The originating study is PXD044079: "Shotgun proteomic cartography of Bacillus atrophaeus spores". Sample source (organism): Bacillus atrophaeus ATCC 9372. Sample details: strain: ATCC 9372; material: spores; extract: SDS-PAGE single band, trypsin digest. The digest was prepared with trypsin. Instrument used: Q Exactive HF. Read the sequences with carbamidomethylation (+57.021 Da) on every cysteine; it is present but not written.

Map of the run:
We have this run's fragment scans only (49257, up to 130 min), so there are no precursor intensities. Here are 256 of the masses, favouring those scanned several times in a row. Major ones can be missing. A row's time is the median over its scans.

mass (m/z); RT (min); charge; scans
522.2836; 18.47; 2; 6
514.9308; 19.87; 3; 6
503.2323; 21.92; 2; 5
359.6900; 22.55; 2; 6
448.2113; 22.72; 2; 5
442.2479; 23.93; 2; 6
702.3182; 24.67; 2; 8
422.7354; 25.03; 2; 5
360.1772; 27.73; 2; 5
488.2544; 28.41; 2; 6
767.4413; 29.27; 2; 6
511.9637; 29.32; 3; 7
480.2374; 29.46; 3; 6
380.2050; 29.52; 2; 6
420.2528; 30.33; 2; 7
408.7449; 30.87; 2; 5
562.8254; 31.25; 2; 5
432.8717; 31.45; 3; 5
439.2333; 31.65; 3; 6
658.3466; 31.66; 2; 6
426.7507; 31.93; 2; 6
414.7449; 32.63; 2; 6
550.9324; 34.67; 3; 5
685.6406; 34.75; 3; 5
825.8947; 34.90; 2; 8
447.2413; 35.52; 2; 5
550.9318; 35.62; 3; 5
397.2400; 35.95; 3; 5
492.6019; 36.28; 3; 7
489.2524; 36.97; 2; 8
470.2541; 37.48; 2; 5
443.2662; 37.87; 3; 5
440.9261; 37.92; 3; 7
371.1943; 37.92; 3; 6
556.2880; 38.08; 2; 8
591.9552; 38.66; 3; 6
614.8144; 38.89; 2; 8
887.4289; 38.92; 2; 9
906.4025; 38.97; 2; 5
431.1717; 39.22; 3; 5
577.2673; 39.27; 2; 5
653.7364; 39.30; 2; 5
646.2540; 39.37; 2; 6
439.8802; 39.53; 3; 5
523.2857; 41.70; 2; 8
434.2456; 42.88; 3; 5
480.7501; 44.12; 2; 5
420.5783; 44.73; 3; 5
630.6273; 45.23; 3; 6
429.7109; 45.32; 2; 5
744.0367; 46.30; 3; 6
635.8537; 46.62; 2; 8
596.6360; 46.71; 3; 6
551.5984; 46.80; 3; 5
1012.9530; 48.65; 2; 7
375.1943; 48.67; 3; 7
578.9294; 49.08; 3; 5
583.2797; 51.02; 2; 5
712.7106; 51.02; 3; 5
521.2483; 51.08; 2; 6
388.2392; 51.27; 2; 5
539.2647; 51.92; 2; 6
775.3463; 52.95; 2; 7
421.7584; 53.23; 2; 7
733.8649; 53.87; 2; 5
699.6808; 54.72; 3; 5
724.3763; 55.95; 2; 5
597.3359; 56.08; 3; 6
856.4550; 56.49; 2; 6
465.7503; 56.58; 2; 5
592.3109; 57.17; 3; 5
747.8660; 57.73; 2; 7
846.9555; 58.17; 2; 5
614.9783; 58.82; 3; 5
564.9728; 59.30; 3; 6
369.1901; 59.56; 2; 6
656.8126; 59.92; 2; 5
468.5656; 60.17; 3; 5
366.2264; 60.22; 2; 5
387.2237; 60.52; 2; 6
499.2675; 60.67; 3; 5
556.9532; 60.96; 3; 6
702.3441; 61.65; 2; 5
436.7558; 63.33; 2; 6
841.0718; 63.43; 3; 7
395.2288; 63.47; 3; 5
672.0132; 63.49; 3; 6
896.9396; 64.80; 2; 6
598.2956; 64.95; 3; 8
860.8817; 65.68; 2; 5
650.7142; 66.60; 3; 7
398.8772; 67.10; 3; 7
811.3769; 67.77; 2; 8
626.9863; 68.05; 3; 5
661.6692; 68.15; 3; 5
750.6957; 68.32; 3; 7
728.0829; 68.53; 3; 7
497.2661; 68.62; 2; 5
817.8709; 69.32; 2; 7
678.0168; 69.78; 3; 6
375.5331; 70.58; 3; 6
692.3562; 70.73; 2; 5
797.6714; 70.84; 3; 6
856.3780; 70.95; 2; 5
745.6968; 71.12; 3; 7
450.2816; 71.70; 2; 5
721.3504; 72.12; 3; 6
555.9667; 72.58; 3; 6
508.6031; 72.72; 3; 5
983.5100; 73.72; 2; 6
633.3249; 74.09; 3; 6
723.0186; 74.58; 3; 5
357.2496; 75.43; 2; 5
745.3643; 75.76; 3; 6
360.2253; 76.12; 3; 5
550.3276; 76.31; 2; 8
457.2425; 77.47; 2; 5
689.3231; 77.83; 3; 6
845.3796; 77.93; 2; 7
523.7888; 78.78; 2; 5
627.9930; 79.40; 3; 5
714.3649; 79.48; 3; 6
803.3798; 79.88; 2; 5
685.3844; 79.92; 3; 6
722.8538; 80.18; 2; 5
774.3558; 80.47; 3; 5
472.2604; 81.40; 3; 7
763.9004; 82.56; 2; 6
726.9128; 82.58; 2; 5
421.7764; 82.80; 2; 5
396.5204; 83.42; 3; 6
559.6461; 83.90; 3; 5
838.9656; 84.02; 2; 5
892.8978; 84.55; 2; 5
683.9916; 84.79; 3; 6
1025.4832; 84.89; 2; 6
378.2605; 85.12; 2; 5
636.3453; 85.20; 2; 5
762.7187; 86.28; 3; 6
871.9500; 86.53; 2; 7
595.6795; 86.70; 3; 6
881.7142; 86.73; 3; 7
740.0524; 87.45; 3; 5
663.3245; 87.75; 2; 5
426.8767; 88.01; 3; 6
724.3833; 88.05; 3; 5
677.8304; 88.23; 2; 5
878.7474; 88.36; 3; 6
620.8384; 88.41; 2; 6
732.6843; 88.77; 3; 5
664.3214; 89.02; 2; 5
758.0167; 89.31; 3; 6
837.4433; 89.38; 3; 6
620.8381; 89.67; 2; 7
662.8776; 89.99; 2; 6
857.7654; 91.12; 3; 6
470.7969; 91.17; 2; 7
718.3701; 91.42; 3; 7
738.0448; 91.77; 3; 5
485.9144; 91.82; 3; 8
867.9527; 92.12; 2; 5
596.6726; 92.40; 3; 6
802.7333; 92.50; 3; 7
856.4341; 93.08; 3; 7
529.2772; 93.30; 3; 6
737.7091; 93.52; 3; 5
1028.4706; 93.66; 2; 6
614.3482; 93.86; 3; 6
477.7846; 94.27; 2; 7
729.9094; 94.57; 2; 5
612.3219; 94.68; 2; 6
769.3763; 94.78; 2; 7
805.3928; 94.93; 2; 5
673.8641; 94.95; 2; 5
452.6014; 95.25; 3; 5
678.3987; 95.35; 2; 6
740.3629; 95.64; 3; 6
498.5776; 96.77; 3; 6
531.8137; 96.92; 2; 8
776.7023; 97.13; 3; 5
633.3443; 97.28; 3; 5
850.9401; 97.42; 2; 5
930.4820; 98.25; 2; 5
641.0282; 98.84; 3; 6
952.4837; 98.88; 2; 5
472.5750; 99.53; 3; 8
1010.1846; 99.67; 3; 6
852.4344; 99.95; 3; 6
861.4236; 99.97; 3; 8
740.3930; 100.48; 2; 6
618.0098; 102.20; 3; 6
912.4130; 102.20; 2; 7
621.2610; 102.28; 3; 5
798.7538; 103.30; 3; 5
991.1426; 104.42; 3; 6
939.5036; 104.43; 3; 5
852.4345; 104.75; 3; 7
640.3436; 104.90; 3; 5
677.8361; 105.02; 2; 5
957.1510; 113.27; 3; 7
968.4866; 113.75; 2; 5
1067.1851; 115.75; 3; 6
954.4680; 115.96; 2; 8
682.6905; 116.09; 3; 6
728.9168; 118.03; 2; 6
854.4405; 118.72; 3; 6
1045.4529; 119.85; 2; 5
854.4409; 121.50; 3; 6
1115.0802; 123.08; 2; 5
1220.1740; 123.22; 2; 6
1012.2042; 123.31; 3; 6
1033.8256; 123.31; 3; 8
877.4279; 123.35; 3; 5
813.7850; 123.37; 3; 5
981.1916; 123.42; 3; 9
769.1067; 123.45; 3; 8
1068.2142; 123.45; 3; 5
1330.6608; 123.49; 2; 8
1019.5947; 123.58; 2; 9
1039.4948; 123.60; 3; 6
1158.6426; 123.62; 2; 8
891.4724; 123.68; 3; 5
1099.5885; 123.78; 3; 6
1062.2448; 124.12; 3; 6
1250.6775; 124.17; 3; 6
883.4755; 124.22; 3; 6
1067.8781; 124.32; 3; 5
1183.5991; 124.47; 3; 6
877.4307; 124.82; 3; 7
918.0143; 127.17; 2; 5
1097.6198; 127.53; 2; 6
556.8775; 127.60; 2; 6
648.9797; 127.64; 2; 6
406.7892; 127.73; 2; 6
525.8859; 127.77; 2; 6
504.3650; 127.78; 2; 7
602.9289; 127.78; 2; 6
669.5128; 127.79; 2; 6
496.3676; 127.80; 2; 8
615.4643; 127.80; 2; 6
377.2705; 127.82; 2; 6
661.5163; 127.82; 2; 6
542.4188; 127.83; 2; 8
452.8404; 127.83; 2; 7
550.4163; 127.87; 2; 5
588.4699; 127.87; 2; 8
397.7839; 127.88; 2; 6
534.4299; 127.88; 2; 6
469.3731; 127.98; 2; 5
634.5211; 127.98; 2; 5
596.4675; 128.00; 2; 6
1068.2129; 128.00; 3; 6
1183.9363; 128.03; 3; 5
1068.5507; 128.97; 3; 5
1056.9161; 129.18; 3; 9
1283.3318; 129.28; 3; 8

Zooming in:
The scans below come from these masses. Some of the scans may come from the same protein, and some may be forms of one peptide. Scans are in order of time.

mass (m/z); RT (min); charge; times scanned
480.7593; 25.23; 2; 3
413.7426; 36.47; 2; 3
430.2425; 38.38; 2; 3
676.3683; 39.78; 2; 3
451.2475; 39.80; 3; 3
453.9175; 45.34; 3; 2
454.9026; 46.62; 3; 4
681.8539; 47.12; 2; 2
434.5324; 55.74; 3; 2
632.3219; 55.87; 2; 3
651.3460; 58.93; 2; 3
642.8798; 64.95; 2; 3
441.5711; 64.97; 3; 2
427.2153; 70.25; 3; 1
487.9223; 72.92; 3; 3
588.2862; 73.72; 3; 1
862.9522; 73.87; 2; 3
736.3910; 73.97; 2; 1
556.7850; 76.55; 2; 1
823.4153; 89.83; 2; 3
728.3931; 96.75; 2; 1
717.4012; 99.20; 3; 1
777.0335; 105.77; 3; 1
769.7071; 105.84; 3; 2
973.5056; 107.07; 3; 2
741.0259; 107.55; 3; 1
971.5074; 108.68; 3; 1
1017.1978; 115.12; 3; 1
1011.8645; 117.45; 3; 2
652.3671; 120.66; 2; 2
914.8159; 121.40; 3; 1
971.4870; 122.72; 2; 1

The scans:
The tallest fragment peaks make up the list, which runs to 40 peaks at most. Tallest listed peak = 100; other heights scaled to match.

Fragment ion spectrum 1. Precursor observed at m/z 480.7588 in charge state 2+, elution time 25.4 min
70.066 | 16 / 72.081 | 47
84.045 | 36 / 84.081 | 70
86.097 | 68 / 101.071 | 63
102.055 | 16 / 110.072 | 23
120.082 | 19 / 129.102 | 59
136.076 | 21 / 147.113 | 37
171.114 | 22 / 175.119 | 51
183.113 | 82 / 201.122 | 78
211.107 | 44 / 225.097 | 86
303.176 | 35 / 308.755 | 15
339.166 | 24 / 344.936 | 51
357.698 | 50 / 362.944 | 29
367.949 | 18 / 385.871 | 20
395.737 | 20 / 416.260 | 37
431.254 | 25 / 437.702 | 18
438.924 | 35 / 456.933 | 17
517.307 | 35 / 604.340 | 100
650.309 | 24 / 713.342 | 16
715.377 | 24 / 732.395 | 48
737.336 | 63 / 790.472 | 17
Putative peptide: EVQSTLQR - secure, 99%
Protein: ATP synthase subunit beta (atpD, A0ABM5M1Y4)
Peak annotations: 72.081 -> immonium V; 84.045 -> immonium E-18; 86.097 -> immonium L/I; 101.071 -> immonium Q; 102.055 -> a1; 175.119 -> y1; 201.122 -> a2; 211.107 -> b2-18; 303.176 -> y2; 339.166 -> b3-18; 357.698 -> y6-18(2+); 416.260 -> y3; 517.307 -> y4; 604.340 -> y5; 715.377 -> y6-17; 732.395 -> y6

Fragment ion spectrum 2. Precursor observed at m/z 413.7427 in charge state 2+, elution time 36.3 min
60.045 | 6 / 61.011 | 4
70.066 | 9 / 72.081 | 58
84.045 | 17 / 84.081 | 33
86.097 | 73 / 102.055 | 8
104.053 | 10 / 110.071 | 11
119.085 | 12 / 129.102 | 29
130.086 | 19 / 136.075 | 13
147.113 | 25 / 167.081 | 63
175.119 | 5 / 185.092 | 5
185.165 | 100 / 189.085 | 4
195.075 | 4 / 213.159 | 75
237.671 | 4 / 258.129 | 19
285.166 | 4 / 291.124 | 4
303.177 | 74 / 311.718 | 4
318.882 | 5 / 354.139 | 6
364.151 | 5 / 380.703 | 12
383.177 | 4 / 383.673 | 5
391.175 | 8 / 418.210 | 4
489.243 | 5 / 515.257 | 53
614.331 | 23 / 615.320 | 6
Putative peptide: VIVPDQR - secure, 99%
Protein: Hydrolase (BATR1942_01860, A0ABN3Z783)
Peak annotations: 70.066 -> immonium P; 72.081 -> immonium V; 84.045 -> immonium Q-17; 86.097 -> immonium L/I; 175.119 -> y1; 185.165 -> a2; 213.159 -> b2; 258.129 -> y4(2+); 285.166 -> y2-18; 303.177 -> y2; 515.257 -> y4

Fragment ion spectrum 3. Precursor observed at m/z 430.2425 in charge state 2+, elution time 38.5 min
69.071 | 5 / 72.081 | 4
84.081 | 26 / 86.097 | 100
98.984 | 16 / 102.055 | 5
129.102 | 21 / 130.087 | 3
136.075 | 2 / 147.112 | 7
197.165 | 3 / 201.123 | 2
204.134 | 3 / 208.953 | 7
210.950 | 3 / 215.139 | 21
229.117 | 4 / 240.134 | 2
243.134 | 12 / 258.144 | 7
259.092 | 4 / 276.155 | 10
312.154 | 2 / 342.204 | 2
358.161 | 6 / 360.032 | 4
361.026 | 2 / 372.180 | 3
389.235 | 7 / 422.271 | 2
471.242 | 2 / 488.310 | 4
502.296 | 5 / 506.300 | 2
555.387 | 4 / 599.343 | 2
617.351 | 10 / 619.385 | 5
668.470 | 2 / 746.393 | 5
Putative peptide: IEEVIEK - secure, 99%
Protein: ATP synthase subunit beta (atpD, A0ABM5M1Y4)
Peak annotations: 72.081 -> immonium V; 84.081 -> immonium K-17; 86.097 -> immonium L/I; 102.055 -> immonium E; 129.102 -> y1-18; 130.087 -> y1-17; 147.112 -> y1; 201.123 -> internal EV-28; 215.139 -> a2; 229.117 -> internal EV; 243.134 -> b2; 258.144 -> y2-18; 259.092 -> internal EE; 276.155 -> y2; 342.204 -> internal EVI; 358.161 -> internal EEV; 372.180 -> b3; 389.235 -> y3; 471.242 -> b4; 488.310 -> y4; 599.343 -> y5-18; 617.351 -> y5; 746.393 -> y6

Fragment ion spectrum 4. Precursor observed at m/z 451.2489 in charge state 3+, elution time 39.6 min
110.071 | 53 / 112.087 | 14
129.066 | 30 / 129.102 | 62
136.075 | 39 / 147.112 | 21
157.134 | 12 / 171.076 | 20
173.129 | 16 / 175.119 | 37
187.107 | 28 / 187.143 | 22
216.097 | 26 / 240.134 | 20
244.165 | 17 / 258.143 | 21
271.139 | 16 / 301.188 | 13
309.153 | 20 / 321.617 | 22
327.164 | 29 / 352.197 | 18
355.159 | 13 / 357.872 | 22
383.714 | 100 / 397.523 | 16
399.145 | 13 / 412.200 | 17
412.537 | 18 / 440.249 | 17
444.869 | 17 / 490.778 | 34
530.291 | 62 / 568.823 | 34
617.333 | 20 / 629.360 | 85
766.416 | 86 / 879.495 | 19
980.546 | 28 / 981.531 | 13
Putative peptide: TNGVTLHVASAGPK - secure, 99%
Protein: Hydrolase (BATR1942_01860, A0ABN3Z783)
Peak annotations: 110.071 -> immonium H; 129.066 -> internal AG; 129.102 -> y1-18; 147.112 -> y1; 216.097 -> b2; 240.134 -> internal GVT-18; 244.165 -> y2; 258.143 -> internal GVT; 271.139 -> internal NGV; 301.188 -> y3; 352.197 -> internal TLH; 355.159 -> b4-17; 383.714 -> y8(2+); 440.249 -> y9(2+); 490.778 -> y10(2+); 530.291 -> y6; 568.823 -> y12(2+); 617.333 -> y13-17(2+); 629.360 -> y7; 766.416 -> y8; 879.495 -> y9; 980.546 -> y10

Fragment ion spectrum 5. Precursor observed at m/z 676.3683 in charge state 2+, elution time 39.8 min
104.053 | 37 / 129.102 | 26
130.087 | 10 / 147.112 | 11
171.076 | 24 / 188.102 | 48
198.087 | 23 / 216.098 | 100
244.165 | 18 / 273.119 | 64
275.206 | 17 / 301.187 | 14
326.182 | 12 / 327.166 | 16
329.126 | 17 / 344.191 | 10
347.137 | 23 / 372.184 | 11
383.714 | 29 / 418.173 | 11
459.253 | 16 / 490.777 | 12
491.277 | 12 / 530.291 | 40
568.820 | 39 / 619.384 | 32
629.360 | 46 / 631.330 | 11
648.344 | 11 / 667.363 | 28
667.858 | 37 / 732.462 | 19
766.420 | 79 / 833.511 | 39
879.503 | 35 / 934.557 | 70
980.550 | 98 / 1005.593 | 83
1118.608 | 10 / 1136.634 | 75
The same neutral mass as scan 4, in a different charge state and at about the same time. Recurring here: scan 4's y6, y7, y8, y8(2+), y9, y10, y10(2+) and y12(2+).
Putative peptide: TNGVTLHVASAGPK - secure, 99%
Protein: Hydrolase (BATR1942_01860, A0ABN3Z783)
Peak annotations: 129.102 -> y1-18; 130.087 -> y1-17; 147.112 -> y1; 188.102 -> a2; 198.087 -> b2-18; 216.098 -> b2; 244.165 -> y2; 273.119 -> b3; 301.187 -> y3; 344.191 -> a4; 372.184 -> b4; 383.714 -> y8(2+); 459.253 -> y5; 490.777 -> y10(2+); 491.277 -> y10(2+) M+1; 530.291 -> y6; 568.820 -> y12(2+); 629.360 -> y7; 667.363 -> prec-18(2+); 667.858 -> prec-17(2+); 766.420 -> y8; 879.503 -> y9; 980.550 -> y10; 1136.634 -> y12
Probably mixed in: NTMATTLSGTVKK, charge 2, m/z 676.37; its peaks: 275.206 -> y2; 347.137 -> b3; 418.173 -> b4; 732.462 -> y7; 833.511 -> y8; 934.557 -> y9; 1005.593 -> y10

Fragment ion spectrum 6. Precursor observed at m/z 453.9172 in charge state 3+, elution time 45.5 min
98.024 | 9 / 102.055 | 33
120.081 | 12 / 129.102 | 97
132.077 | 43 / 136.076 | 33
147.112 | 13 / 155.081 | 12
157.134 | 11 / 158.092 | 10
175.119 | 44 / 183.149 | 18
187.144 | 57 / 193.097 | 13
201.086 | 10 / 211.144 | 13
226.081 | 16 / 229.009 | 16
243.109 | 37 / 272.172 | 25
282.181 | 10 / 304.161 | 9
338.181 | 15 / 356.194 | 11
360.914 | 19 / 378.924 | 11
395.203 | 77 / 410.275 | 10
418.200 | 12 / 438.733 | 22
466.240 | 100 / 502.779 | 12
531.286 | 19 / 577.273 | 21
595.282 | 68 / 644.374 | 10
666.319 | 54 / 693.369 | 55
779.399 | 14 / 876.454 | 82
Putative peptide: NQIKPLAEAGYR - secure, 99%
Protein: Hydrolase (BATR1942_01860, A0ABN3Z783)
Peak annotations: 102.055 -> immonium E; 136.076 -> immonium Y; 158.092 -> y1-17; 175.119 -> y1; 183.149 -> internal PL-28; 201.086 -> internal AE; 211.144 -> internal PL; 226.081 -> b2-17; 243.109 -> b2; 282.181 -> internal PLA; 338.181 -> y2; 356.194 -> b3; 395.203 -> y3; 410.275 -> internal KPLA; 438.733 -> y8(2+); 466.240 -> y4; 502.779 -> y9(2+); 577.273 -> y5-18; 595.282 -> y5; 666.319 -> y6; 779.399 -> y7; 876.454 -> y8

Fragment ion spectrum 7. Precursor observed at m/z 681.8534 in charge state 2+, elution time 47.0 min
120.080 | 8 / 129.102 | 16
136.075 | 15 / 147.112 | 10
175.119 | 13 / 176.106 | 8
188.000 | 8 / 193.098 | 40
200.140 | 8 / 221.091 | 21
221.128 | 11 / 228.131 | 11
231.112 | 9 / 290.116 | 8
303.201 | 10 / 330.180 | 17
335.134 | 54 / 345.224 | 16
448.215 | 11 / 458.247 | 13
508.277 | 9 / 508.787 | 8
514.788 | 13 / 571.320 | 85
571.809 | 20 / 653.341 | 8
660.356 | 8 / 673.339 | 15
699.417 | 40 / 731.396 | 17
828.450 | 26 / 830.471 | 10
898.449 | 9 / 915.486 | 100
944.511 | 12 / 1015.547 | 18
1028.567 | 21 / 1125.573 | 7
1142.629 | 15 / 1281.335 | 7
Putative peptide: GYNLSEKPEGIR - secure, 99%
Protein: Hydrolase (BATR1942_01860, A0ABN3Z783)
Peak annotations: 136.075 -> immonium Y; 175.119 -> y1; 193.098 -> a2; 200.140 -> internal NL-28; 221.091 -> b2; 228.131 -> internal NL; 335.134 -> b3; 345.224 -> y3; 448.215 -> b4; 458.247 -> y8(2+); 514.788 -> y9(2+); 571.320 -> y5; 571.809 -> y10(2+); 653.341 -> y11(2+); 673.339 -> prec-17(2+); 699.417 -> y6; 828.450 -> y7; 898.449 -> y8-17; 915.486 -> y8; 1028.567 -> y9; 1125.573 -> y10-17

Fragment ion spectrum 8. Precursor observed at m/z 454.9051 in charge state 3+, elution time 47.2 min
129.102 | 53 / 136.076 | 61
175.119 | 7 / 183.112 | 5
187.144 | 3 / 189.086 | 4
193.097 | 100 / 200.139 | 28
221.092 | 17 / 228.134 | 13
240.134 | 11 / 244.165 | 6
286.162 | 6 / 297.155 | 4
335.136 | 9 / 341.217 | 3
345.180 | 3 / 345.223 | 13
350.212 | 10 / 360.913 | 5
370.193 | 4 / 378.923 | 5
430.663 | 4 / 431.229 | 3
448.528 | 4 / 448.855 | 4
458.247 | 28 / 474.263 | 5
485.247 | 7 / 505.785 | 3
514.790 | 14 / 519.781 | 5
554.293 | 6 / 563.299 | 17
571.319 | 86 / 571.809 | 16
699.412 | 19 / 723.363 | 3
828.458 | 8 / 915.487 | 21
Same neutral mass as scan 7, in a different charge state and at about the same time. The peaks in common include that scan's y3, y5, y6, y7, y8, y8(2+), y9(2+) and y10(2+).
Putative peptide: GYNLSEKPEGIR - secure, 99%
Protein: Hydrolase (BATR1942_01860, A0ABN3Z783)
Peak annotations: 136.076 -> immonium Y; 175.119 -> y1; 193.097 -> a2; 200.139 -> internal NL-28; 221.092 -> b2; 228.134 -> internal NL; 286.162 -> y5(2+); 335.136 -> b3; 345.223 -> y3; 350.212 -> y6(2+); 458.247 -> y8(2+); 474.263 -> y4; 505.785 -> y9-18(2+); 514.790 -> y9(2+); 554.293 -> y5-17; 563.299 -> y10-17(2+); 571.319 -> y5; 571.809 -> y10(2+); 699.412 -> y6; 828.458 -> y7; 915.487 -> y8

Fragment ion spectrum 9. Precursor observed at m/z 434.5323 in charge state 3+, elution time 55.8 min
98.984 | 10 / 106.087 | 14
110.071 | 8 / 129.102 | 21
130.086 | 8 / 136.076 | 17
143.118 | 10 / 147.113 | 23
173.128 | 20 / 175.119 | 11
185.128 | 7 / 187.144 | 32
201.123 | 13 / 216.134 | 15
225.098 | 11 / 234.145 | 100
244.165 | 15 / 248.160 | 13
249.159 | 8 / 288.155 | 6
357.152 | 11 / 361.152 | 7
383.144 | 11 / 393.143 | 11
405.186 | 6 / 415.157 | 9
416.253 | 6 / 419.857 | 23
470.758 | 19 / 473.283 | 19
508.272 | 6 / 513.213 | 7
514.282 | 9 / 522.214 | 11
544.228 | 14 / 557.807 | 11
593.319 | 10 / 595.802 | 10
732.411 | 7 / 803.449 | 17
Putative peptide: TIAMASTDGIQR + a calcium ion in place of two protons (+37.947 Da) (site open) - uncertain, 40%
Protein: ATP synthase subunit beta (atpD, A0ABM5M1Y4), if the peptide is right
Peak annotations: 175.119 -> y1; 187.144 -> a2; 473.283 -> y4; 544.228 -> y10(2+)

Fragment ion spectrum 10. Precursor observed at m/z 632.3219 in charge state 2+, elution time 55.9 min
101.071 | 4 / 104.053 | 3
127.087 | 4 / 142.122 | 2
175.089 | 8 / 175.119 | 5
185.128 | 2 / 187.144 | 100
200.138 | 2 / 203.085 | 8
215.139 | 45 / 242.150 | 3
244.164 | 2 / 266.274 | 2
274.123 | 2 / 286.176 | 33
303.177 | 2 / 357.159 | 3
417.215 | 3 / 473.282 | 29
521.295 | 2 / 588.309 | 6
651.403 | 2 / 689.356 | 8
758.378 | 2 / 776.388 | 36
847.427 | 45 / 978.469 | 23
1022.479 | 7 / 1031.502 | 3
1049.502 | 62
Putative peptide: TIAMASTDGIQR - secure, 99%
Protein: ATP synthase subunit beta (atpD, A0ABM5M1Y4)
Peak annotations: 101.071 -> immonium Q; 104.053 -> immonium M; 175.089 -> internal AM-28; 175.119 -> y1; 185.128 -> internal IA; 187.144 -> a2; 203.085 -> internal AM; 215.139 -> b2; 242.150 -> internal IQ; 274.123 -> internal AMA; 286.176 -> b3; 303.177 -> y2; 417.215 -> b4; 473.282 -> y4; 588.309 -> y5; 689.356 -> y6; 758.378 -> y7-18; 776.388 -> y7; 847.427 -> y8; 978.469 -> y9; 1049.502 -> y10

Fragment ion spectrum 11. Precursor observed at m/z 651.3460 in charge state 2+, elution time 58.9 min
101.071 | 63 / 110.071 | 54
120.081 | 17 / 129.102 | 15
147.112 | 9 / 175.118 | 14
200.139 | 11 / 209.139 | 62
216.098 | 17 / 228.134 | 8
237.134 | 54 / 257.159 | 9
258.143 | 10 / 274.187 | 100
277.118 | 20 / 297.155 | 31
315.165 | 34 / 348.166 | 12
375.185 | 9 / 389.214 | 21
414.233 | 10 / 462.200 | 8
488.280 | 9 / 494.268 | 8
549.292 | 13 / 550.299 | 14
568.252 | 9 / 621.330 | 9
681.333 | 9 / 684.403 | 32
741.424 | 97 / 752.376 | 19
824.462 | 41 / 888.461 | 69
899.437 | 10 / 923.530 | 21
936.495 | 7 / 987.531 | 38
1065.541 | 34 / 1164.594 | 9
Putative peptide: VSQVM[Oxidation]GPVVDVR - secure, 99%
Protein: ATP synthase subunit beta (atpD, A0ABM5M1Y4)
Peak annotations: 101.071 -> immonium Q; 175.118 -> y1; 200.139 -> internal QV-28; 216.098 -> internal SQ; 228.134 -> internal QV; 257.159 -> y2-17; 274.187 -> y2; 297.155 -> b3-18; 315.165 -> b3; 389.214 -> y3; 414.233 -> b4; 462.200 -> internal SQVM[Oxidation]; 488.280 -> y4; 494.268 -> y9(2+); 549.292 -> y10-18(2+); 684.403 -> y6; 741.424 -> y7; 824.462 -> y8-64; 888.461 -> y8; 923.530 -> y9-64; 987.531 -> y9

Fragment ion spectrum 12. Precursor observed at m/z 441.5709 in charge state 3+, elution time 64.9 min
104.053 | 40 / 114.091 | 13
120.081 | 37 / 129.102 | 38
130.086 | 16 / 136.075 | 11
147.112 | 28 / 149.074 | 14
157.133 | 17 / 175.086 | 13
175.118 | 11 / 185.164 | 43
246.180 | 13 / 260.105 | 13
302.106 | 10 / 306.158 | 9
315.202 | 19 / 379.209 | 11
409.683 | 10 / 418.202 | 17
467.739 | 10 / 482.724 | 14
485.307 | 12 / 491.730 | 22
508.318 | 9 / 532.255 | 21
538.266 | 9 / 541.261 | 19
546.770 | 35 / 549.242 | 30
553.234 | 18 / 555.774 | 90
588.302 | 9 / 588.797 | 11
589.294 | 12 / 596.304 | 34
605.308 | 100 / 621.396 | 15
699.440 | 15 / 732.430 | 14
Putative peptide: LVGRIEEVIEK, carrying a calcium ion in place of two protons (+37.947 Da) at an undetermined site - probable, 90%
Protein: ATP synthase subunit beta (atpD, A0ABM5M1Y4)
Peak annotations: 129.102 -> y1-18; 130.086 -> y1-17; 147.112 -> y1; 185.164 -> a2; 409.683 -> b7-17(2+); 418.202 -> b7(2+); 467.739 -> b8(2+); 546.770 -> y9-18(2+); 555.774 -> y9(2+); 588.797 -> b10(2+); 589.294 -> b10(2+) M+1; 596.304 -> y10-18(2+); 605.308 -> y10(2+)

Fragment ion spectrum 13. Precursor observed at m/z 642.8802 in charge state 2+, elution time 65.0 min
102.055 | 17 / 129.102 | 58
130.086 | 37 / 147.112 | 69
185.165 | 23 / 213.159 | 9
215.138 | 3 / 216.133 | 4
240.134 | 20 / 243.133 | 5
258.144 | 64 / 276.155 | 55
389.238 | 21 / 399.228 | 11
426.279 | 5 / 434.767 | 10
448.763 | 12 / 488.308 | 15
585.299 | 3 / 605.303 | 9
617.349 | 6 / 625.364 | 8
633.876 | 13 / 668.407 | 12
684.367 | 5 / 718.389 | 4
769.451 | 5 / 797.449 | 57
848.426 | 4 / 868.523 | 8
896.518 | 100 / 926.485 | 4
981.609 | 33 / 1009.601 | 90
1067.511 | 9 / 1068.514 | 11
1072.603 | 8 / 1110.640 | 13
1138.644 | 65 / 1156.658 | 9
Against scan 12, the neutral mass is about 37.95 Da lighter. The peaks in common include that scan's y1. Shifted by that mass, divided by the ion's charge: scan 12's b7(2+) to 399.228, b8(2+) to 448.763.
Putative peptide: LVGRIEEVIEK - secure, 99%
Protein: ATP synthase subunit beta (atpD, A0ABM5M1Y4)
Peak annotations: 102.055 -> immonium E; 129.102 -> y1-18; 130.086 -> y1-17; 147.112 -> y1; 185.165 -> a2; 213.159 -> b2; 215.138 -> internal IE-28; 243.133 -> internal IE; 258.144 -> y2-18; 276.155 -> y2; 389.238 -> y3; 399.228 -> b7(2+); 426.279 -> b4; 448.763 -> b8(2+); 488.308 -> y4; 617.349 -> y5; 633.876 -> prec-18(2+); 668.407 -> b6; 769.451 -> a7; 797.449 -> b7; 868.523 -> a8; 896.518 -> b8; 981.609 -> a9; 1009.601 -> b9; 1072.603 -> y9; 1138.644 -> b10

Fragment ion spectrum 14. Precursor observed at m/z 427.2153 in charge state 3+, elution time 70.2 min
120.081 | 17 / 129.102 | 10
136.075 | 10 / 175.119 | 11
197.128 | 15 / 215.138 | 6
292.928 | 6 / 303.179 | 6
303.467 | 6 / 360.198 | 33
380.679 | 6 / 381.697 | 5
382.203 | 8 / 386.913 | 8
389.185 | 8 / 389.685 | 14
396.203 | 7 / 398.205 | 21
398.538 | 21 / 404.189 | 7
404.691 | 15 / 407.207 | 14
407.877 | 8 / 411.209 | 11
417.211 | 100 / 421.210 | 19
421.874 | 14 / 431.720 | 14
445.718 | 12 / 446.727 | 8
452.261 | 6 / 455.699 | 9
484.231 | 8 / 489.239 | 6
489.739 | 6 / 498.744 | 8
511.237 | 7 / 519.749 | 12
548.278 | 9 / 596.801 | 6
Against scan 10, this peptide measures about 15.99 Da heavier. Recurring here: scan 10's b2, y1 and y2.
Putative peptide: TIAM[Oxidation]ASTDGIQR - probable, 90%
Protein: ATP synthase subunit beta (atpD, A0ABM5M1Y4)
Peak annotations: 175.119 -> y1; 197.128 -> b2-18; 215.138 -> b2; 303.179 -> y2; 421.210 -> prec-18(3+)

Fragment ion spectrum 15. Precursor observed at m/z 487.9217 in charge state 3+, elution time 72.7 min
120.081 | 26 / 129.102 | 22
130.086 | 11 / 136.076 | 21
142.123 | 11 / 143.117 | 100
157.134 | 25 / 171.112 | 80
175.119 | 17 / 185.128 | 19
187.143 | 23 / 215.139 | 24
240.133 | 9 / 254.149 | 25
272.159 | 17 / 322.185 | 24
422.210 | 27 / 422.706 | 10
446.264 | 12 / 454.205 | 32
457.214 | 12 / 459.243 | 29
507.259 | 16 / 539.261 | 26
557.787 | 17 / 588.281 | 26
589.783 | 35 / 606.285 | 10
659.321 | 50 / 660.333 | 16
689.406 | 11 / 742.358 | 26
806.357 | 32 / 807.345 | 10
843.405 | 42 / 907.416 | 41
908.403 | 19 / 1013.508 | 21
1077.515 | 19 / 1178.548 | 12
Putative peptide: VALTGLTM[Oxidation]AEHFR - secure, 99%
Protein: ATP synthase subunit beta (atpD, A0ABM5M1Y4)
Peak annotations: 120.081 -> immonium F; 143.117 -> a2; 157.134 -> internal AL-28; 171.112 -> b2; 175.119 -> y1; 185.128 -> internal AL; 187.143 -> internal LT-28; 215.139 -> internal LT; 254.149 -> internal LTG-18; 272.159 -> internal LTG; 322.185 -> y2; 422.210 -> y7-64(2+); 454.205 -> y7(2+); 459.243 -> y3; 507.259 -> y9-64(2+); 539.261 -> y9(2+); 557.787 -> y10-64(2+); 588.281 -> y4; 589.783 -> y10(2+); 659.321 -> y5; 742.358 -> y6-64; 806.357 -> y6; 843.405 -> y7-64; 907.416 -> y7; 1013.508 -> y9-64; 1077.515 -> y9; 1178.548 -> y10

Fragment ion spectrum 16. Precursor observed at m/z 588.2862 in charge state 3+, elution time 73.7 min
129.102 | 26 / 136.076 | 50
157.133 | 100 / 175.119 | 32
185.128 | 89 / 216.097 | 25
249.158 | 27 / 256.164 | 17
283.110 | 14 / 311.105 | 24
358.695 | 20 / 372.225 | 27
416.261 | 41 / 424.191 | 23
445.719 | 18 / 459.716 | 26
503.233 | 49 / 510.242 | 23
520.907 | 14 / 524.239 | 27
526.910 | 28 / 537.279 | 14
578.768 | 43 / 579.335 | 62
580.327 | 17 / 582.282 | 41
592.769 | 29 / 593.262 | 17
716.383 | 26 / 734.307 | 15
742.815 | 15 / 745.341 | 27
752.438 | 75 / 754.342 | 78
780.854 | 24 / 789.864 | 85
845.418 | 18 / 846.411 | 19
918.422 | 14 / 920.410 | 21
Putative peptide: ALAPEIVGEEHYAVAR plus a calcium ion in place of two protons (+37.947 Da), site not determined - probable, 90%
Protein: ATP synthase subunit beta (atpD, A0ABM5M1Y4)
Peak annotations: 136.076 -> immonium Y; 157.133 -> a2; 175.119 -> y1; 185.128 -> b2; 256.164 -> b3; 358.695 -> y6(2+); 416.261 -> y4; 503.233 -> y13(3+); 526.910 -> y14(3+); 582.282 -> prec-18(3+); 592.769 -> b11(2+); 716.383 -> y6; 745.341 -> y13-18(2+); 754.342 -> y13(2+); 780.854 -> y14-18(2+); 789.864 -> y14(2+); 845.418 -> y7; 846.411 -> y15(2+); 918.422 -> b9

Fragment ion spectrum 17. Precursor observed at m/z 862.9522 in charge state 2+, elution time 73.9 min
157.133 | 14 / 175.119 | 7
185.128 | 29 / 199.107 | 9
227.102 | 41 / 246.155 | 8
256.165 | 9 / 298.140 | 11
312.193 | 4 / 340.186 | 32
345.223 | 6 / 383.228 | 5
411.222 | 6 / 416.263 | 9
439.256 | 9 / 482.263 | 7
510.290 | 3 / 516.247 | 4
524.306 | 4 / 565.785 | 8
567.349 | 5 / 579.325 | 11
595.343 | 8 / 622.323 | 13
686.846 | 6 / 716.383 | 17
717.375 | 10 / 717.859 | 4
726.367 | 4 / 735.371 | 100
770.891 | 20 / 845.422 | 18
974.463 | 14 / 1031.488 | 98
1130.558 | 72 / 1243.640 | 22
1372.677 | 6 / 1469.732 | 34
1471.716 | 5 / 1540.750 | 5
Against scan 16, this peptide measures about 37.95 Da lighter. The peaks in common include scan 16's b2, b3, y1, y4, y6 and y7. Moved by the same mass, divided by the ion's charge: scan 16's y13(2+) to 735.371, y14(2+) to 770.891.
Putative peptide: ALAPEIVGEEHYAVAR - secure, 99%
Protein: ATP synthase subunit beta (atpD, A0ABM5M1Y4)
Peak annotations: 157.133 -> a2; 175.119 -> y1; 185.128 -> b2; 199.107 -> internal PE-28; 227.102 -> internal PE; 246.155 -> y2; 256.165 -> b3; 298.140 -> internal APE; 340.186 -> internal PEI; 345.223 -> y3; 411.222 -> internal LAPE; 416.263 -> y4; 439.256 -> internal PEIV; 482.263 -> b5; 516.247 -> y9(2+); 565.785 -> y10(2+); 567.349 -> a6; 579.325 -> y5; 595.343 -> b6; 622.323 -> y11(2+); 686.846 -> y12(2+); 716.383 -> y6; 726.367 -> y13-18(2+); 735.371 -> y13(2+); 770.891 -> y14(2+); 845.422 -> y7; 974.463 -> y8; 1031.488 -> y9; 1130.558 -> y10; 1243.640 -> y11; 1372.677 -> y12; 1469.732 -> y13

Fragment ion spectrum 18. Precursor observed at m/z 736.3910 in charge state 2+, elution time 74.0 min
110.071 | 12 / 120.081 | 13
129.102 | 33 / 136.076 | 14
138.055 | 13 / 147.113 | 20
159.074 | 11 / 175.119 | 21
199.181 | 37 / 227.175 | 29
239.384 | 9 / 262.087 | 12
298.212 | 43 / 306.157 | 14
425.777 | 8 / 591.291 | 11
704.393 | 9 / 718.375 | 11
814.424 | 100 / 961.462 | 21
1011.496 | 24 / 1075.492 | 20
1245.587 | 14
Putative peptide: LIAVNM[Oxidation]PNPTVMR - secure, 99%
Protein: Hydrolase (BATR1942_01860, A0ABN3Z783)
Peak annotations: 175.119 -> y1; 199.181 -> a2; 227.175 -> b2; 262.087 -> internal NM[Oxidation]; 298.212 -> b3; 306.157 -> y2; 704.393 -> prec-64(2+); 814.424 -> y7; 961.462 -> y8; 1011.496 -> y9-64; 1075.492 -> y9; 1245.587 -> y11

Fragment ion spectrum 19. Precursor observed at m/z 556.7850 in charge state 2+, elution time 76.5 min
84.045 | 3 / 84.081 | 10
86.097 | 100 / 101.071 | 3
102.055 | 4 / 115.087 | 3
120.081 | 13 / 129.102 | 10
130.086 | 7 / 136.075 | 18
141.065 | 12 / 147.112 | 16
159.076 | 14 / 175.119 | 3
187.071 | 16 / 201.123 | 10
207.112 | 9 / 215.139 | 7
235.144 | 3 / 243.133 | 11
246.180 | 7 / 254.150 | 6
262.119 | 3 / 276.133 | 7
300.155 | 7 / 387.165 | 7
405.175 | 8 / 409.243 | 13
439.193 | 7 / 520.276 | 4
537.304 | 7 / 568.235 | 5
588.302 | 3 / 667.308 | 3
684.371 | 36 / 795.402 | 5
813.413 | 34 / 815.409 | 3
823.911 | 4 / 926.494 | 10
Putative peptide: ADIEFQYVK - secure, 99%
Protein: Hydrolase (BATR1942_01860, A0ABN3Z783)
Peak annotations: 84.045 -> immonium E-18; 84.081 -> immonium K-17; 86.097 -> immonium L/I; 101.071 -> immonium Q; 102.055 -> immonium E; 120.081 -> immonium F; 129.102 -> y1-18; 130.086 -> y1-17; 136.075 -> immonium Y; 147.112 -> y1; 159.076 -> a2; 187.071 -> b2; 215.139 -> internal IE-28; 243.133 -> internal IE; 246.180 -> y2; 276.133 -> internal FQ; 300.155 -> b3; 387.165 -> internal EFQ-18; 405.175 -> internal EFQ; 409.243 -> y3; 520.276 -> y4-17; 537.304 -> y4; 568.235 -> internal EFQY; 684.371 -> y5; 795.402 -> y6-18; 813.413 -> y6; 926.494 -> y7

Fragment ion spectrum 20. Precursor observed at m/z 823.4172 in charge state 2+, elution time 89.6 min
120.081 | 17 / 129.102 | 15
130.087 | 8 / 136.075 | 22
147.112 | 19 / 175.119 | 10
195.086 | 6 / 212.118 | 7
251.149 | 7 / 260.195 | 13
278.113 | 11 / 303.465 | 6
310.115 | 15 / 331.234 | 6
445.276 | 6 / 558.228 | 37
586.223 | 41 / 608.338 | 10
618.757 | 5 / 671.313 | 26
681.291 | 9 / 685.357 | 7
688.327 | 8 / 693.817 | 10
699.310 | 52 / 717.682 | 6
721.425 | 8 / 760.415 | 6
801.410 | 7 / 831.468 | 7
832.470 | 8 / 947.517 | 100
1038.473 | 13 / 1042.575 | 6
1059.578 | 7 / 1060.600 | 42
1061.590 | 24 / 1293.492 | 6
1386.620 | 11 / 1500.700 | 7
Putative peptide: FEDGHLPEIYNAIK - secure, 99%
Protein: ATP synthase subunit beta (atpD, A0ABM5M1Y4)
Peak annotations: 120.081 -> immonium F; 129.102 -> y1-18; 130.087 -> y1-17; 136.075 -> immonium Y; 147.112 -> y1; 195.086 -> internal GH; 251.149 -> internal HL; 260.195 -> y2; 278.113 -> internal YN; 310.115 -> internal DGH; 331.234 -> y3; 445.276 -> y4; 558.228 -> a5; 586.223 -> b5; 608.338 -> y5; 671.313 -> a6; 681.291 -> b6-18; 685.357 -> y12(2+); 688.327 -> internal PEIYNA; 693.817 -> b12(2+); 699.310 -> b6; 721.425 -> y6; 947.517 -> y8; 1060.600 -> y9; 1386.620 -> b12

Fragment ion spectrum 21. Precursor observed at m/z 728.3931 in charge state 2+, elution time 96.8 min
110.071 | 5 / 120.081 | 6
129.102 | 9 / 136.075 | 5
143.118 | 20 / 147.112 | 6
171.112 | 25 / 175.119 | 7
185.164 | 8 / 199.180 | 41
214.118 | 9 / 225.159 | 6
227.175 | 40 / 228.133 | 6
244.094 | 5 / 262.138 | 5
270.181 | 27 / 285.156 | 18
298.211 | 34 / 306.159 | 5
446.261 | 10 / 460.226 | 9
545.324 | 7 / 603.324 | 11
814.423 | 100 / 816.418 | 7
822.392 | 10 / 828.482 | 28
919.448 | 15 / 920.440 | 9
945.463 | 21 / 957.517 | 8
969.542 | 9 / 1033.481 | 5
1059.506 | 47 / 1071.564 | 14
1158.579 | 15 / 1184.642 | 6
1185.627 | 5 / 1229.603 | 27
Compared with scan 18, this peptide measures about 16.00 Da lighter. Recurring here: scan 18's b2, b3, y1, y2 and y7. Moved by the same mass: that scan's y8 to 945.463, y9 to 1059.506, y11 to 1229.603.
Putative peptide: LIAVNMPNPTVMR - secure, 99%
Protein: Hydrolase (BATR1942_01860, A0ABN3Z783)
Peak annotations: 175.119 -> y1; 199.180 -> a2; 214.118 -> internal VN; 227.175 -> b2; 285.156 -> internal AVN; 298.211 -> b3; 306.159 -> y2; 603.324 -> y5; 814.423 -> y7; 945.463 -> y8; 1059.506 -> y9; 1158.579 -> y10; 1229.603 -> y11
Probably mixed in: GIVLNEPSVVALDK, charge 2, m/z 727.42; its peaks: 147.112 -> y1; 171.112 -> b2; 262.138 -> y2; 270.181 -> b3; 446.261 -> y4; 828.482 -> y8; 957.517 -> y9; 1071.564 -> y10

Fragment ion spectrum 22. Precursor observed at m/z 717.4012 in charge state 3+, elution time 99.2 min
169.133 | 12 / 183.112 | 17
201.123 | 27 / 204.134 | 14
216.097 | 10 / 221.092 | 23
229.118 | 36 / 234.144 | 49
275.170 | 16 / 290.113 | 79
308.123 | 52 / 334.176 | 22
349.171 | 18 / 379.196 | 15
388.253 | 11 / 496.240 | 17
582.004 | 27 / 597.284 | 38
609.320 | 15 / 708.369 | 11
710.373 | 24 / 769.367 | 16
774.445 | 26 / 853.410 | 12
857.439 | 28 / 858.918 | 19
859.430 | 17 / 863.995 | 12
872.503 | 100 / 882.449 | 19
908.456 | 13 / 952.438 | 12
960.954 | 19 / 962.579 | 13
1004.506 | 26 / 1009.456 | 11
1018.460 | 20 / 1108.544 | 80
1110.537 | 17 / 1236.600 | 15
Putative peptide: GSYVPVKETVQGFKEILAGK - probable, 90%
Protein: ATP synthase subunit beta (atpD, A0ABM5M1Y4)
Peak annotations: 204.134 -> y2; 275.170 -> y3; 290.113 -> b3-18; 308.123 -> b3; 388.253 -> y4; 774.445 -> y14(2+); 863.995 -> y16-17(2+); 872.503 -> y16(2+); 962.579 -> y9
Probably mixed in: IDTNTDNENKFFLTFDSK, charge 3, m/z 717.01; its peaks: 229.118 -> b2; 234.144 -> y2; 349.171 -> y3; 496.240 -> y4; 597.284 -> y5; 710.373 -> y6; 857.439 -> y7; 1004.506 -> y8

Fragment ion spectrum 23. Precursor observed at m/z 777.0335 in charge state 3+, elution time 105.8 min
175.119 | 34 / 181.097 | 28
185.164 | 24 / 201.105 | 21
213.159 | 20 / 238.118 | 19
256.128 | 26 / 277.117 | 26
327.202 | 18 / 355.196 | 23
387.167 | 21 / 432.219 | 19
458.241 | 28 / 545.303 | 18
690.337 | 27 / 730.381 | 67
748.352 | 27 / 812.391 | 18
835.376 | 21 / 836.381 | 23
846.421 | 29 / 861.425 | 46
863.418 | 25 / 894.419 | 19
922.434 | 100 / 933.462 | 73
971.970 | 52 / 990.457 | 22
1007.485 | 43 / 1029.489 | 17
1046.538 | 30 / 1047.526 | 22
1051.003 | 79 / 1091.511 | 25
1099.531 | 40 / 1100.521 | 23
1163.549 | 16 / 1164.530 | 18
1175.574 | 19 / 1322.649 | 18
Putative peptide: unidentified

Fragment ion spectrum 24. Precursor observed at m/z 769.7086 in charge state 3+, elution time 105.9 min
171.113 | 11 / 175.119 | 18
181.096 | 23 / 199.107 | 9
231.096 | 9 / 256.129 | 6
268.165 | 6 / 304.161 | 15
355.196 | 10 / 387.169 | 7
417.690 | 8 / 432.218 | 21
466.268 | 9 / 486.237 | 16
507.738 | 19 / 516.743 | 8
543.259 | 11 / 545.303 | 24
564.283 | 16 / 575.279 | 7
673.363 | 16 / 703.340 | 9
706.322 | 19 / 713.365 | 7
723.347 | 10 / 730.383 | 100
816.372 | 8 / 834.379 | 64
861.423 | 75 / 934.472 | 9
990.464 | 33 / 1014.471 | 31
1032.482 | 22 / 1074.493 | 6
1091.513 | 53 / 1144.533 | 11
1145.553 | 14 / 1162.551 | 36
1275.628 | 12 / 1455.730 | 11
Putative peptide: MPSAVGYQPTLATEMGQLQER - probable, 95%
Protein: ATP synthase subunit beta (atpD, A0ABM5M1Y4)
Peak annotations: 171.113 -> internal AV; 175.119 -> y1; 181.096 -> internal PT-18; 199.107 -> internal PT; 231.096 -> internal TE; 256.129 -> internal PSA; 304.161 -> y2; 355.196 -> internal PSAV; 387.169 -> b4; 432.218 -> y3; 486.237 -> b5; 543.259 -> b6; 545.303 -> y4; 575.279 -> internal PSAVGY; 673.363 -> y5; 706.322 -> b7; 730.383 -> y6; 816.372 -> b8-18; 834.379 -> b8; 861.423 -> y7; 990.464 -> y8; 1014.471 -> b10-18; 1032.482 -> b10; 1074.493 -> y9-17; 1091.513 -> y9; 1144.533 -> y10-18; 1145.553 -> b11; 1162.551 -> y10; 1275.628 -> y11; 1455.730 -> y13-18

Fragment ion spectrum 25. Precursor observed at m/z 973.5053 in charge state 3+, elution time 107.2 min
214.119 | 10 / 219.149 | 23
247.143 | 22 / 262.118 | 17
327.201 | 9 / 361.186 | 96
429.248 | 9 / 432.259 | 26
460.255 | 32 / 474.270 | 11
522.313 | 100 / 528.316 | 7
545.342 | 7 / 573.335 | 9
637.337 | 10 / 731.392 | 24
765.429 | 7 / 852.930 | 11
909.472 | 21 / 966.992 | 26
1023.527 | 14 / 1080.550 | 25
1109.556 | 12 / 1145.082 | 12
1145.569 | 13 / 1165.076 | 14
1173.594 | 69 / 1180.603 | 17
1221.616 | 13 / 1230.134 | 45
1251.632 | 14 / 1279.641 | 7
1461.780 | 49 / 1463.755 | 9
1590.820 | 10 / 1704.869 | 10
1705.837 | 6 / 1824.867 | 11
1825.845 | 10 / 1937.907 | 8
Putative peptide: VFNVLGENIDLNEPLAANTEKDPIHR - secure, 99%
Protein: ATP synthase subunit beta (atpD, A0ABM5M1Y4)
Peak annotations: 214.119 -> internal NV; 219.149 -> a2; 247.143 -> b2; 262.118 -> internal FN; 327.201 -> internal NVL; 361.186 -> b3; 432.259 -> a4; 460.255 -> b4; 474.270 -> internal FNVL; 522.313 -> y4; 545.342 -> a5; 573.335 -> b5; 637.337 -> y5; 731.392 -> y13(2+); 765.429 -> y6; 852.930 -> y15(2+); 909.472 -> y16(2+); 966.992 -> y17(2+); 1023.527 -> y18(2+); 1080.550 -> y19(2+); 1109.556 -> y9; 1145.082 -> y20(2+); 1165.076 -> y21-17(2+); 1173.594 -> y21(2+); 1180.603 -> y10; 1221.616 -> y22-17(2+); 1230.134 -> y22(2+); 1251.632 -> y11; 1279.641 -> y23(2+); 1461.780 -> y13; 1590.820 -> y14; 1704.869 -> y15

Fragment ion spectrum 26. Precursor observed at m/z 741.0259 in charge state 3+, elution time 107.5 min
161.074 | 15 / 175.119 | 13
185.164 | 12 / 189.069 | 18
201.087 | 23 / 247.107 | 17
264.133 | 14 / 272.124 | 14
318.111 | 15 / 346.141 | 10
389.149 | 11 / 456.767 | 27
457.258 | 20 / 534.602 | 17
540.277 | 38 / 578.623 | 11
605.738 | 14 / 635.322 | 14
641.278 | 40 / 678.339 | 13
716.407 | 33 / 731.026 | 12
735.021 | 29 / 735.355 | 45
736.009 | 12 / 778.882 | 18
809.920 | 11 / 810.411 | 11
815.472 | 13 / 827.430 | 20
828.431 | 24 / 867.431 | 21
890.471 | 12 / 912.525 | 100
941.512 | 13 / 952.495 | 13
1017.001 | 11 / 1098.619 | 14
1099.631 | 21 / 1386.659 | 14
Putative peptide: GMEAVDQGSPISVPVGNVTLGR plus a calcium ion in place of two protons (+37.947 Da), site not determined - uncertain, 40%
Protein: ATP synthase subunit beta (atpD, A0ABM5M1Y4), if the peptide is right
Peak annotations: 161.074 -> a2; 175.119 -> y1; 189.069 -> b2; 201.087 -> internal EA; 318.111 -> b3; 389.149 -> b4; 456.767 -> y9(2+); 635.322 -> y19(3+); 678.339 -> y20(3+); 716.407 -> y7; 735.021 -> prec-18(3+); 735.355 -> prec-17(3+); 815.472 -> y8; 867.431 -> y17(2+); 912.525 -> y9; 1017.001 -> y20(2+); 1098.619 -> y11

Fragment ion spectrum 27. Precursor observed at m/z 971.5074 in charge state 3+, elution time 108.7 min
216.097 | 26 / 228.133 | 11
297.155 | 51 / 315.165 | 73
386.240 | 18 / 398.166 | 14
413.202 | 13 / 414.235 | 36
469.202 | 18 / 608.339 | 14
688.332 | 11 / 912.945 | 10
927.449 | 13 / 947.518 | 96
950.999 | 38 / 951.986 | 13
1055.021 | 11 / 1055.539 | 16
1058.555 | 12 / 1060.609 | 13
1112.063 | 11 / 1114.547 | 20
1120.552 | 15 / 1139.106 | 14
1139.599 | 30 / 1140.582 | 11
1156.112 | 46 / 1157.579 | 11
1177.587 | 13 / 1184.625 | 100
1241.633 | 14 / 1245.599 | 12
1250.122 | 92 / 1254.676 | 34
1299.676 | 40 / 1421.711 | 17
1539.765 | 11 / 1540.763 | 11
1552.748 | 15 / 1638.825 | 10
Compared with scan 20, the neutral mass is about 1266.68 Da heavier. Recurring here: scan 20's y5, y8 and y9.
Putative peptide: VSQVMGPVVDVRFEDGHLPEIYNAIK - probable, 90%
Protein: ATP synthase subunit beta (atpD, A0ABM5M1Y4)
Peak annotations: 216.097 -> internal SQ; 228.133 -> internal QV; 297.155 -> b3-18; 315.165 -> b3; 386.240 -> a4; 414.235 -> b4; 608.339 -> y5; 688.332 -> internal PEIYNA; 947.518 -> y8; 950.999 -> y16(2+); 1060.609 -> y9; 1156.112 -> y20(2+); 1184.625 -> y21(2+); 1241.633 -> y22-17(2+); 1250.122 -> y22(2+); 1254.676 -> y11; 1299.676 -> y23(2+)

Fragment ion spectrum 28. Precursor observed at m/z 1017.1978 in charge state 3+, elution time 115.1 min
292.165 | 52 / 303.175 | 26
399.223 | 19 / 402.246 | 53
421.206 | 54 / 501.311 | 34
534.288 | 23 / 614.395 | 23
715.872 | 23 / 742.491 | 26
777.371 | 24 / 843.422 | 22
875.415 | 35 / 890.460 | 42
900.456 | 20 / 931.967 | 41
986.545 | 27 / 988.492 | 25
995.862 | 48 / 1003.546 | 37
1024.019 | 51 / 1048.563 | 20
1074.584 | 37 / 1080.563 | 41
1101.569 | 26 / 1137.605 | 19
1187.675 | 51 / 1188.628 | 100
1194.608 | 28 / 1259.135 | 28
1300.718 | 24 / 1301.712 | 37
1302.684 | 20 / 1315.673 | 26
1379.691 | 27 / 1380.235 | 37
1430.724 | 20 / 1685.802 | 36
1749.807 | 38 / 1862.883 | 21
Putative peptide: YKELQDIIAILGM[Oxidation]DELSDEDKLVVQR - secure, 99%
Protein: ATP synthase subunit beta (atpD, A0ABM5M1Y4)
Peak annotations: 292.165 -> b2; 303.175 -> y2; 402.246 -> y3; 421.206 -> b3; 501.311 -> y4; 534.288 -> b4; 614.395 -> y5; 715.872 -> y12(2+); 742.491 -> y6; 777.371 -> b6; 843.422 -> y15-64(2+); 875.415 -> y15(2+); 890.460 -> b7; 931.967 -> y16(2+); 986.545 -> y8; 988.492 -> y17(2+); 995.862 -> prec-64(3+); 1003.546 -> b8; 1024.019 -> y18(2+); 1048.563 -> y19-64(2+); 1074.584 -> b9; 1080.563 -> y19(2+); 1101.569 -> y9; 1187.675 -> b10; 1188.628 -> y10; 1194.608 -> y21(2+); 1300.718 -> b11; 1301.712 -> y11; 1315.673 -> b23-18(2+); 1379.691 -> y24(2+); 1430.724 -> y12; 1749.807 -> y15; 1862.883 -> y16

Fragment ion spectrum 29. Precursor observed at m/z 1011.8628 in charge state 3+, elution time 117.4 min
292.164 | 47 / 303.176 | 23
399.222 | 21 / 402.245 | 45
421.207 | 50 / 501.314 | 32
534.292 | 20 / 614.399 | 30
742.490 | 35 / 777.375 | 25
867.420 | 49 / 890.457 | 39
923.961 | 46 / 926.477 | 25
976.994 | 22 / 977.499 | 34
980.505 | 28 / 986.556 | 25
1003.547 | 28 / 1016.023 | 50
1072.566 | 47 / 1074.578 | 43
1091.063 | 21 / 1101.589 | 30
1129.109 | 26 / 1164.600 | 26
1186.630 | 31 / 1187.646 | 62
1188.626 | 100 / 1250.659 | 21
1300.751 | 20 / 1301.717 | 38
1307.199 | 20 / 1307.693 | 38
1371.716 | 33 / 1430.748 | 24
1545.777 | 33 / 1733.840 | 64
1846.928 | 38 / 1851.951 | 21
Relative to scan 28, the neutral mass is about 16.01 Da lighter. The peaks in common include scan 28's y4, y5, y6, y8, y9, y10, y11 and y12. Shifted by that mass, divided by the ion's charge: scan 28's y15(2+) to 867.420, y16(2+) to 923.961, y17(2+) to 980.505, y18(2+) to 1016.023, y19(2+) to 1072.566.
Putative peptide: YKELQDIIAILGMDELSDEDKLVVQR - secure, 99%
Protein: ATP synthase subunit beta (atpD, A0ABM5M1Y4)
Peak annotations: 292.164 -> b2; 303.176 -> y2; 402.245 -> y3; 421.207 -> b3; 501.314 -> y4; 534.292 -> b4; 614.399 -> y5; 742.490 -> y6; 777.375 -> b6; 867.420 -> y15(2+); 890.457 -> b7; 923.961 -> y16(2+); 980.505 -> y17(2+); 986.556 -> y8; 1003.547 -> b8; 1016.023 -> y18(2+); 1072.566 -> y19(2+); 1074.578 -> b9; 1101.589 -> y9; 1129.109 -> y20(2+); 1186.630 -> y21(2+); 1188.626 -> y10; 1250.659 -> y22(2+); 1300.751 -> b11; 1301.717 -> y11; 1307.199 -> y23(2+); 1307.693 -> y23(2+) M+1; 1371.716 -> y24(2+); 1430.748 -> y12; 1545.777 -> y13; 1733.840 -> y15; 1846.928 -> y16

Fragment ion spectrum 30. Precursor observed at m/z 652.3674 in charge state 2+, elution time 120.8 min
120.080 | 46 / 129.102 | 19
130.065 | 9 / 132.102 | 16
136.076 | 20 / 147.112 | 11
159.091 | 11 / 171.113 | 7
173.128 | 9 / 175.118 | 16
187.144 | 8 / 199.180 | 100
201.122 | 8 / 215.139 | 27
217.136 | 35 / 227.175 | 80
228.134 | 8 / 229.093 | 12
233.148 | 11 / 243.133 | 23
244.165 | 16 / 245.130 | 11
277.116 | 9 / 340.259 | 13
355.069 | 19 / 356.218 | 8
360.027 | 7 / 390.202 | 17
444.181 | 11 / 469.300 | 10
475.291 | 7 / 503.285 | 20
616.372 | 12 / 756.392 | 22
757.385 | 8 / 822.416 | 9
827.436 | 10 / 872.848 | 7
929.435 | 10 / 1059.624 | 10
Putative peptide: LILEFINNNTL - secure, 99%
Protein: Hydrolase (BATR1942_01860, A0ABN3Z783)
Peak annotations: 120.080 -> immonium F; 132.102 -> y1; 199.180 -> a2; 215.139 -> y2-18; 227.175 -> b2; 228.134 -> internal IN; 229.093 -> internal NN; 233.148 -> y2; 243.133 -> internal LE; 277.116 -> internal EF; 340.259 -> b3; 356.218 -> internal ILE; 390.202 -> internal LEF; 444.181 -> internal NNNT; 469.300 -> b4; 503.285 -> internal ILEF; 616.372 -> b5

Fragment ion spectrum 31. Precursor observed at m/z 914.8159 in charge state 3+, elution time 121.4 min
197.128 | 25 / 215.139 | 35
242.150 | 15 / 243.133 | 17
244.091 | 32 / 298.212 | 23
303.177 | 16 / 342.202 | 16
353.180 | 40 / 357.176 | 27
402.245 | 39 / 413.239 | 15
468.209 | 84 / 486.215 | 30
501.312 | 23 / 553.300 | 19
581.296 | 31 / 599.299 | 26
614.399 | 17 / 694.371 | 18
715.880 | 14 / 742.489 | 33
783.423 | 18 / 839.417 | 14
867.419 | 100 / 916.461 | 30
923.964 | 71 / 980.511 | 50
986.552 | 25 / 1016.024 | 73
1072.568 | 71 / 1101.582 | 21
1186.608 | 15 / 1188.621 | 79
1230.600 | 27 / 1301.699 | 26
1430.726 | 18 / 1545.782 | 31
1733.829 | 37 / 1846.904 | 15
Against scan 29, this peptide measures about 291.14 Da lighter. The peaks in common include scan 29's y15, y15(2+), y16, y16(2+), y17(2+), y18(2+), y19(2+) and y21(2+). Moved by the same mass: that scan's b9 to 783.423 (b7 here).
Putative peptide: ELQDIIAILGMDELSDEDKLVVQR - secure, 99%
Protein: ATP synthase subunit beta (atpD, A0ABM5M1Y4)
Peak annotations: 215.139 -> a2; 242.150 -> internal LQ; 243.133 -> b2; 244.091 -> internal QD; 298.212 -> internal IIA; 303.177 -> y2; 342.202 -> internal DII; 353.180 -> b3-18; 357.176 -> internal LQD; 402.245 -> y3; 413.239 -> internal DIIA; 468.209 -> b4-18; 486.215 -> b4; 501.312 -> y4; 581.296 -> b5-18; 599.299 -> b5; 614.399 -> y5; 694.371 -> b6-18; 715.880 -> y12(2+); 742.489 -> y6; 783.423 -> b7; 867.419 -> y15(2+); 923.964 -> y16(2+); 980.511 -> y17(2+); 986.552 -> y8; 1016.024 -> y18(2+); 1072.568 -> y19(2+); 1101.582 -> y9; 1186.608 -> y21(2+); 1188.621 -> y10; 1301.699 -> y11; 1430.726 -> y12; 1545.782 -> y13; 1733.829 -> y15; 1846.904 -> y16

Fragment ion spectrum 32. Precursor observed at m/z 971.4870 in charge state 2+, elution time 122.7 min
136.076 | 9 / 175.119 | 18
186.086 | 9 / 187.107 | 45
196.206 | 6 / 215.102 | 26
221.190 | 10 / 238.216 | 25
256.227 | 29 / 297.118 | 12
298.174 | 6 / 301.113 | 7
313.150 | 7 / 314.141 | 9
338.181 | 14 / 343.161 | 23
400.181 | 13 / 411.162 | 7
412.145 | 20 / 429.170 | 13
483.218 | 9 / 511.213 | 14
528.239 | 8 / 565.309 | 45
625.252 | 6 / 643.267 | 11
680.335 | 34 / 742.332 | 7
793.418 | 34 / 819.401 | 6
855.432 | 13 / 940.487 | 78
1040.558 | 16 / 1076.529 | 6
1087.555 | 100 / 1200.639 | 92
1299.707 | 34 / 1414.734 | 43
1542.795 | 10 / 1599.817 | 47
Putative peptide: DVQGQDVLFFIDNIYR - secure, 99%
Protein: ATP synthase subunit beta (atpD, A0ABM5M1Y4)
Peak annotations: 136.076 -> immonium Y; 175.119 -> y1; 186.086 -> internal QG; 187.107 -> a2; 215.102 -> b2; 301.113 -> internal GQD; 338.181 -> y2; 343.161 -> b3; 400.181 -> b4; 429.170 -> internal QGQD; 511.213 -> b5-17; 528.239 -> b5; 565.309 -> y4; 625.252 -> b6-18; 643.267 -> b6; 680.335 -> y5; 742.332 -> b7; 793.418 -> y6; 940.487 -> y7; 1087.555 -> y8; 1200.639 -> y9; 1299.707 -> y10; 1414.734 -> y11; 1542.795 -> y12; 1599.817 -> y13

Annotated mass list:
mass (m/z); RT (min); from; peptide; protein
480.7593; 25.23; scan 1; EVQSTLQR; atpD
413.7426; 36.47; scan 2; VIVPDQR; Hydrolase (A0ABN3Z783)
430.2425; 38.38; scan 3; IEEVIEK; atpD
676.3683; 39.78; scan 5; TNGVTLHVASAGPK; Hydrolase (A0ABN3Z783)
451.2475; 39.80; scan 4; TNGVTLHVASAGPK; Hydrolase (A0ABN3Z783)
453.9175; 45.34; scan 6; NQIKPLAEAGYR; Hydrolase (A0ABN3Z783)
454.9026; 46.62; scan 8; GYNLSEKPEGIR; Hydrolase (A0ABN3Z783)
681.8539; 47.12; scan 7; GYNLSEKPEGIR; Hydrolase (A0ABN3Z783)
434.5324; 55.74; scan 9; TIAMASTDGIQR, carrying a calcium ion in place of two protons (+37.947 Da) at an undetermined site (only a guess); atpD, if the peptide is right
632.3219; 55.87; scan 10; TIAMASTDGIQR; atpD
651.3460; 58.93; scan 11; VSQVM[Oxidation]GPVVDVR; atpD
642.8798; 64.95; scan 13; LVGRIEEVIEK; atpD
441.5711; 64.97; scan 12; LVGRIEEVIEK with a calcium ion in place of two protons (+37.947 Da); the site is not settled; atpD
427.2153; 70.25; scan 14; TIAM[Oxidation]ASTDGIQR; atpD
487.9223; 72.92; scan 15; VALTGLTM[Oxidation]AEHFR; atpD
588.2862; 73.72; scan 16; ALAPEIVGEEHYAVAR plus a calcium ion in place of two protons (+37.947 Da), site not determined; atpD
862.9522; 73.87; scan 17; ALAPEIVGEEHYAVAR; atpD
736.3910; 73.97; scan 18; LIAVNM[Oxidation]PNPTVMR; Hydrolase (A0ABN3Z783)
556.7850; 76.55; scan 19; ADIEFQYVK; Hydrolase (A0ABN3Z783)
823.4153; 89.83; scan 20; FEDGHLPEIYNAIK; atpD
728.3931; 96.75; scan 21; LIAVNMPNPTVMR; Hydrolase (A0ABN3Z783)
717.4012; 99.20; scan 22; GSYVPVKETVQGFKEILAGK; atpD
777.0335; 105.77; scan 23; unknown; -
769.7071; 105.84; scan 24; MPSAVGYQPTLATEMGQLQER; atpD
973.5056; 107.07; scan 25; VFNVLGENIDLNEPLAANTEKDPIHR; atpD
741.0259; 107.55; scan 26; GMEAVDQGSPISVPVGNVTLGR with a calcium ion in place of two protons (+37.947 Da) (unlocalised) (only a guess); atpD, if the peptide is right
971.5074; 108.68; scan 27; VSQVMGPVVDVRFEDGHLPEIYNAIK; atpD
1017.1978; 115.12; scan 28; YKELQDIIAILGM[Oxidation]DELSDEDKLVVQR; atpD
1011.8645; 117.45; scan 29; YKELQDIIAILGMDELSDEDKLVVQR; atpD
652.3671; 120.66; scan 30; LILEFINNNTL; Hydrolase (A0ABN3Z783)
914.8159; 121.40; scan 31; ELQDIIAILGMDELSDEDKLVVQR; atpD
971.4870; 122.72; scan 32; DVQGQDVLFFIDNIYR; atpD

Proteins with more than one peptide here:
- Scans 1, 3, 10, 11, 12, 13, 14, 15, 16, 17, 20, 22, 24, 25, 27, 28, 29, 31 and 32: 15 peptides of ATP synthase subunit beta (atpD, A0ABM5M1Y4). These scans cover residues 6-31, 61-72, 95-120, 228-256, 271-291, 353-402, 425-444 and 455-465 of its 473 residues. Scans 9 and 26 may belong here too.
- Scans 2, 4, 5, 6, 7, 8, 18, 19, 21 and 30: 7 peptides of Hydrolase (BATR1942_01860, A0ABN3Z783). These scans cover residues 2-24, 44-74, 123-135 and 278-288 of its 288 residues.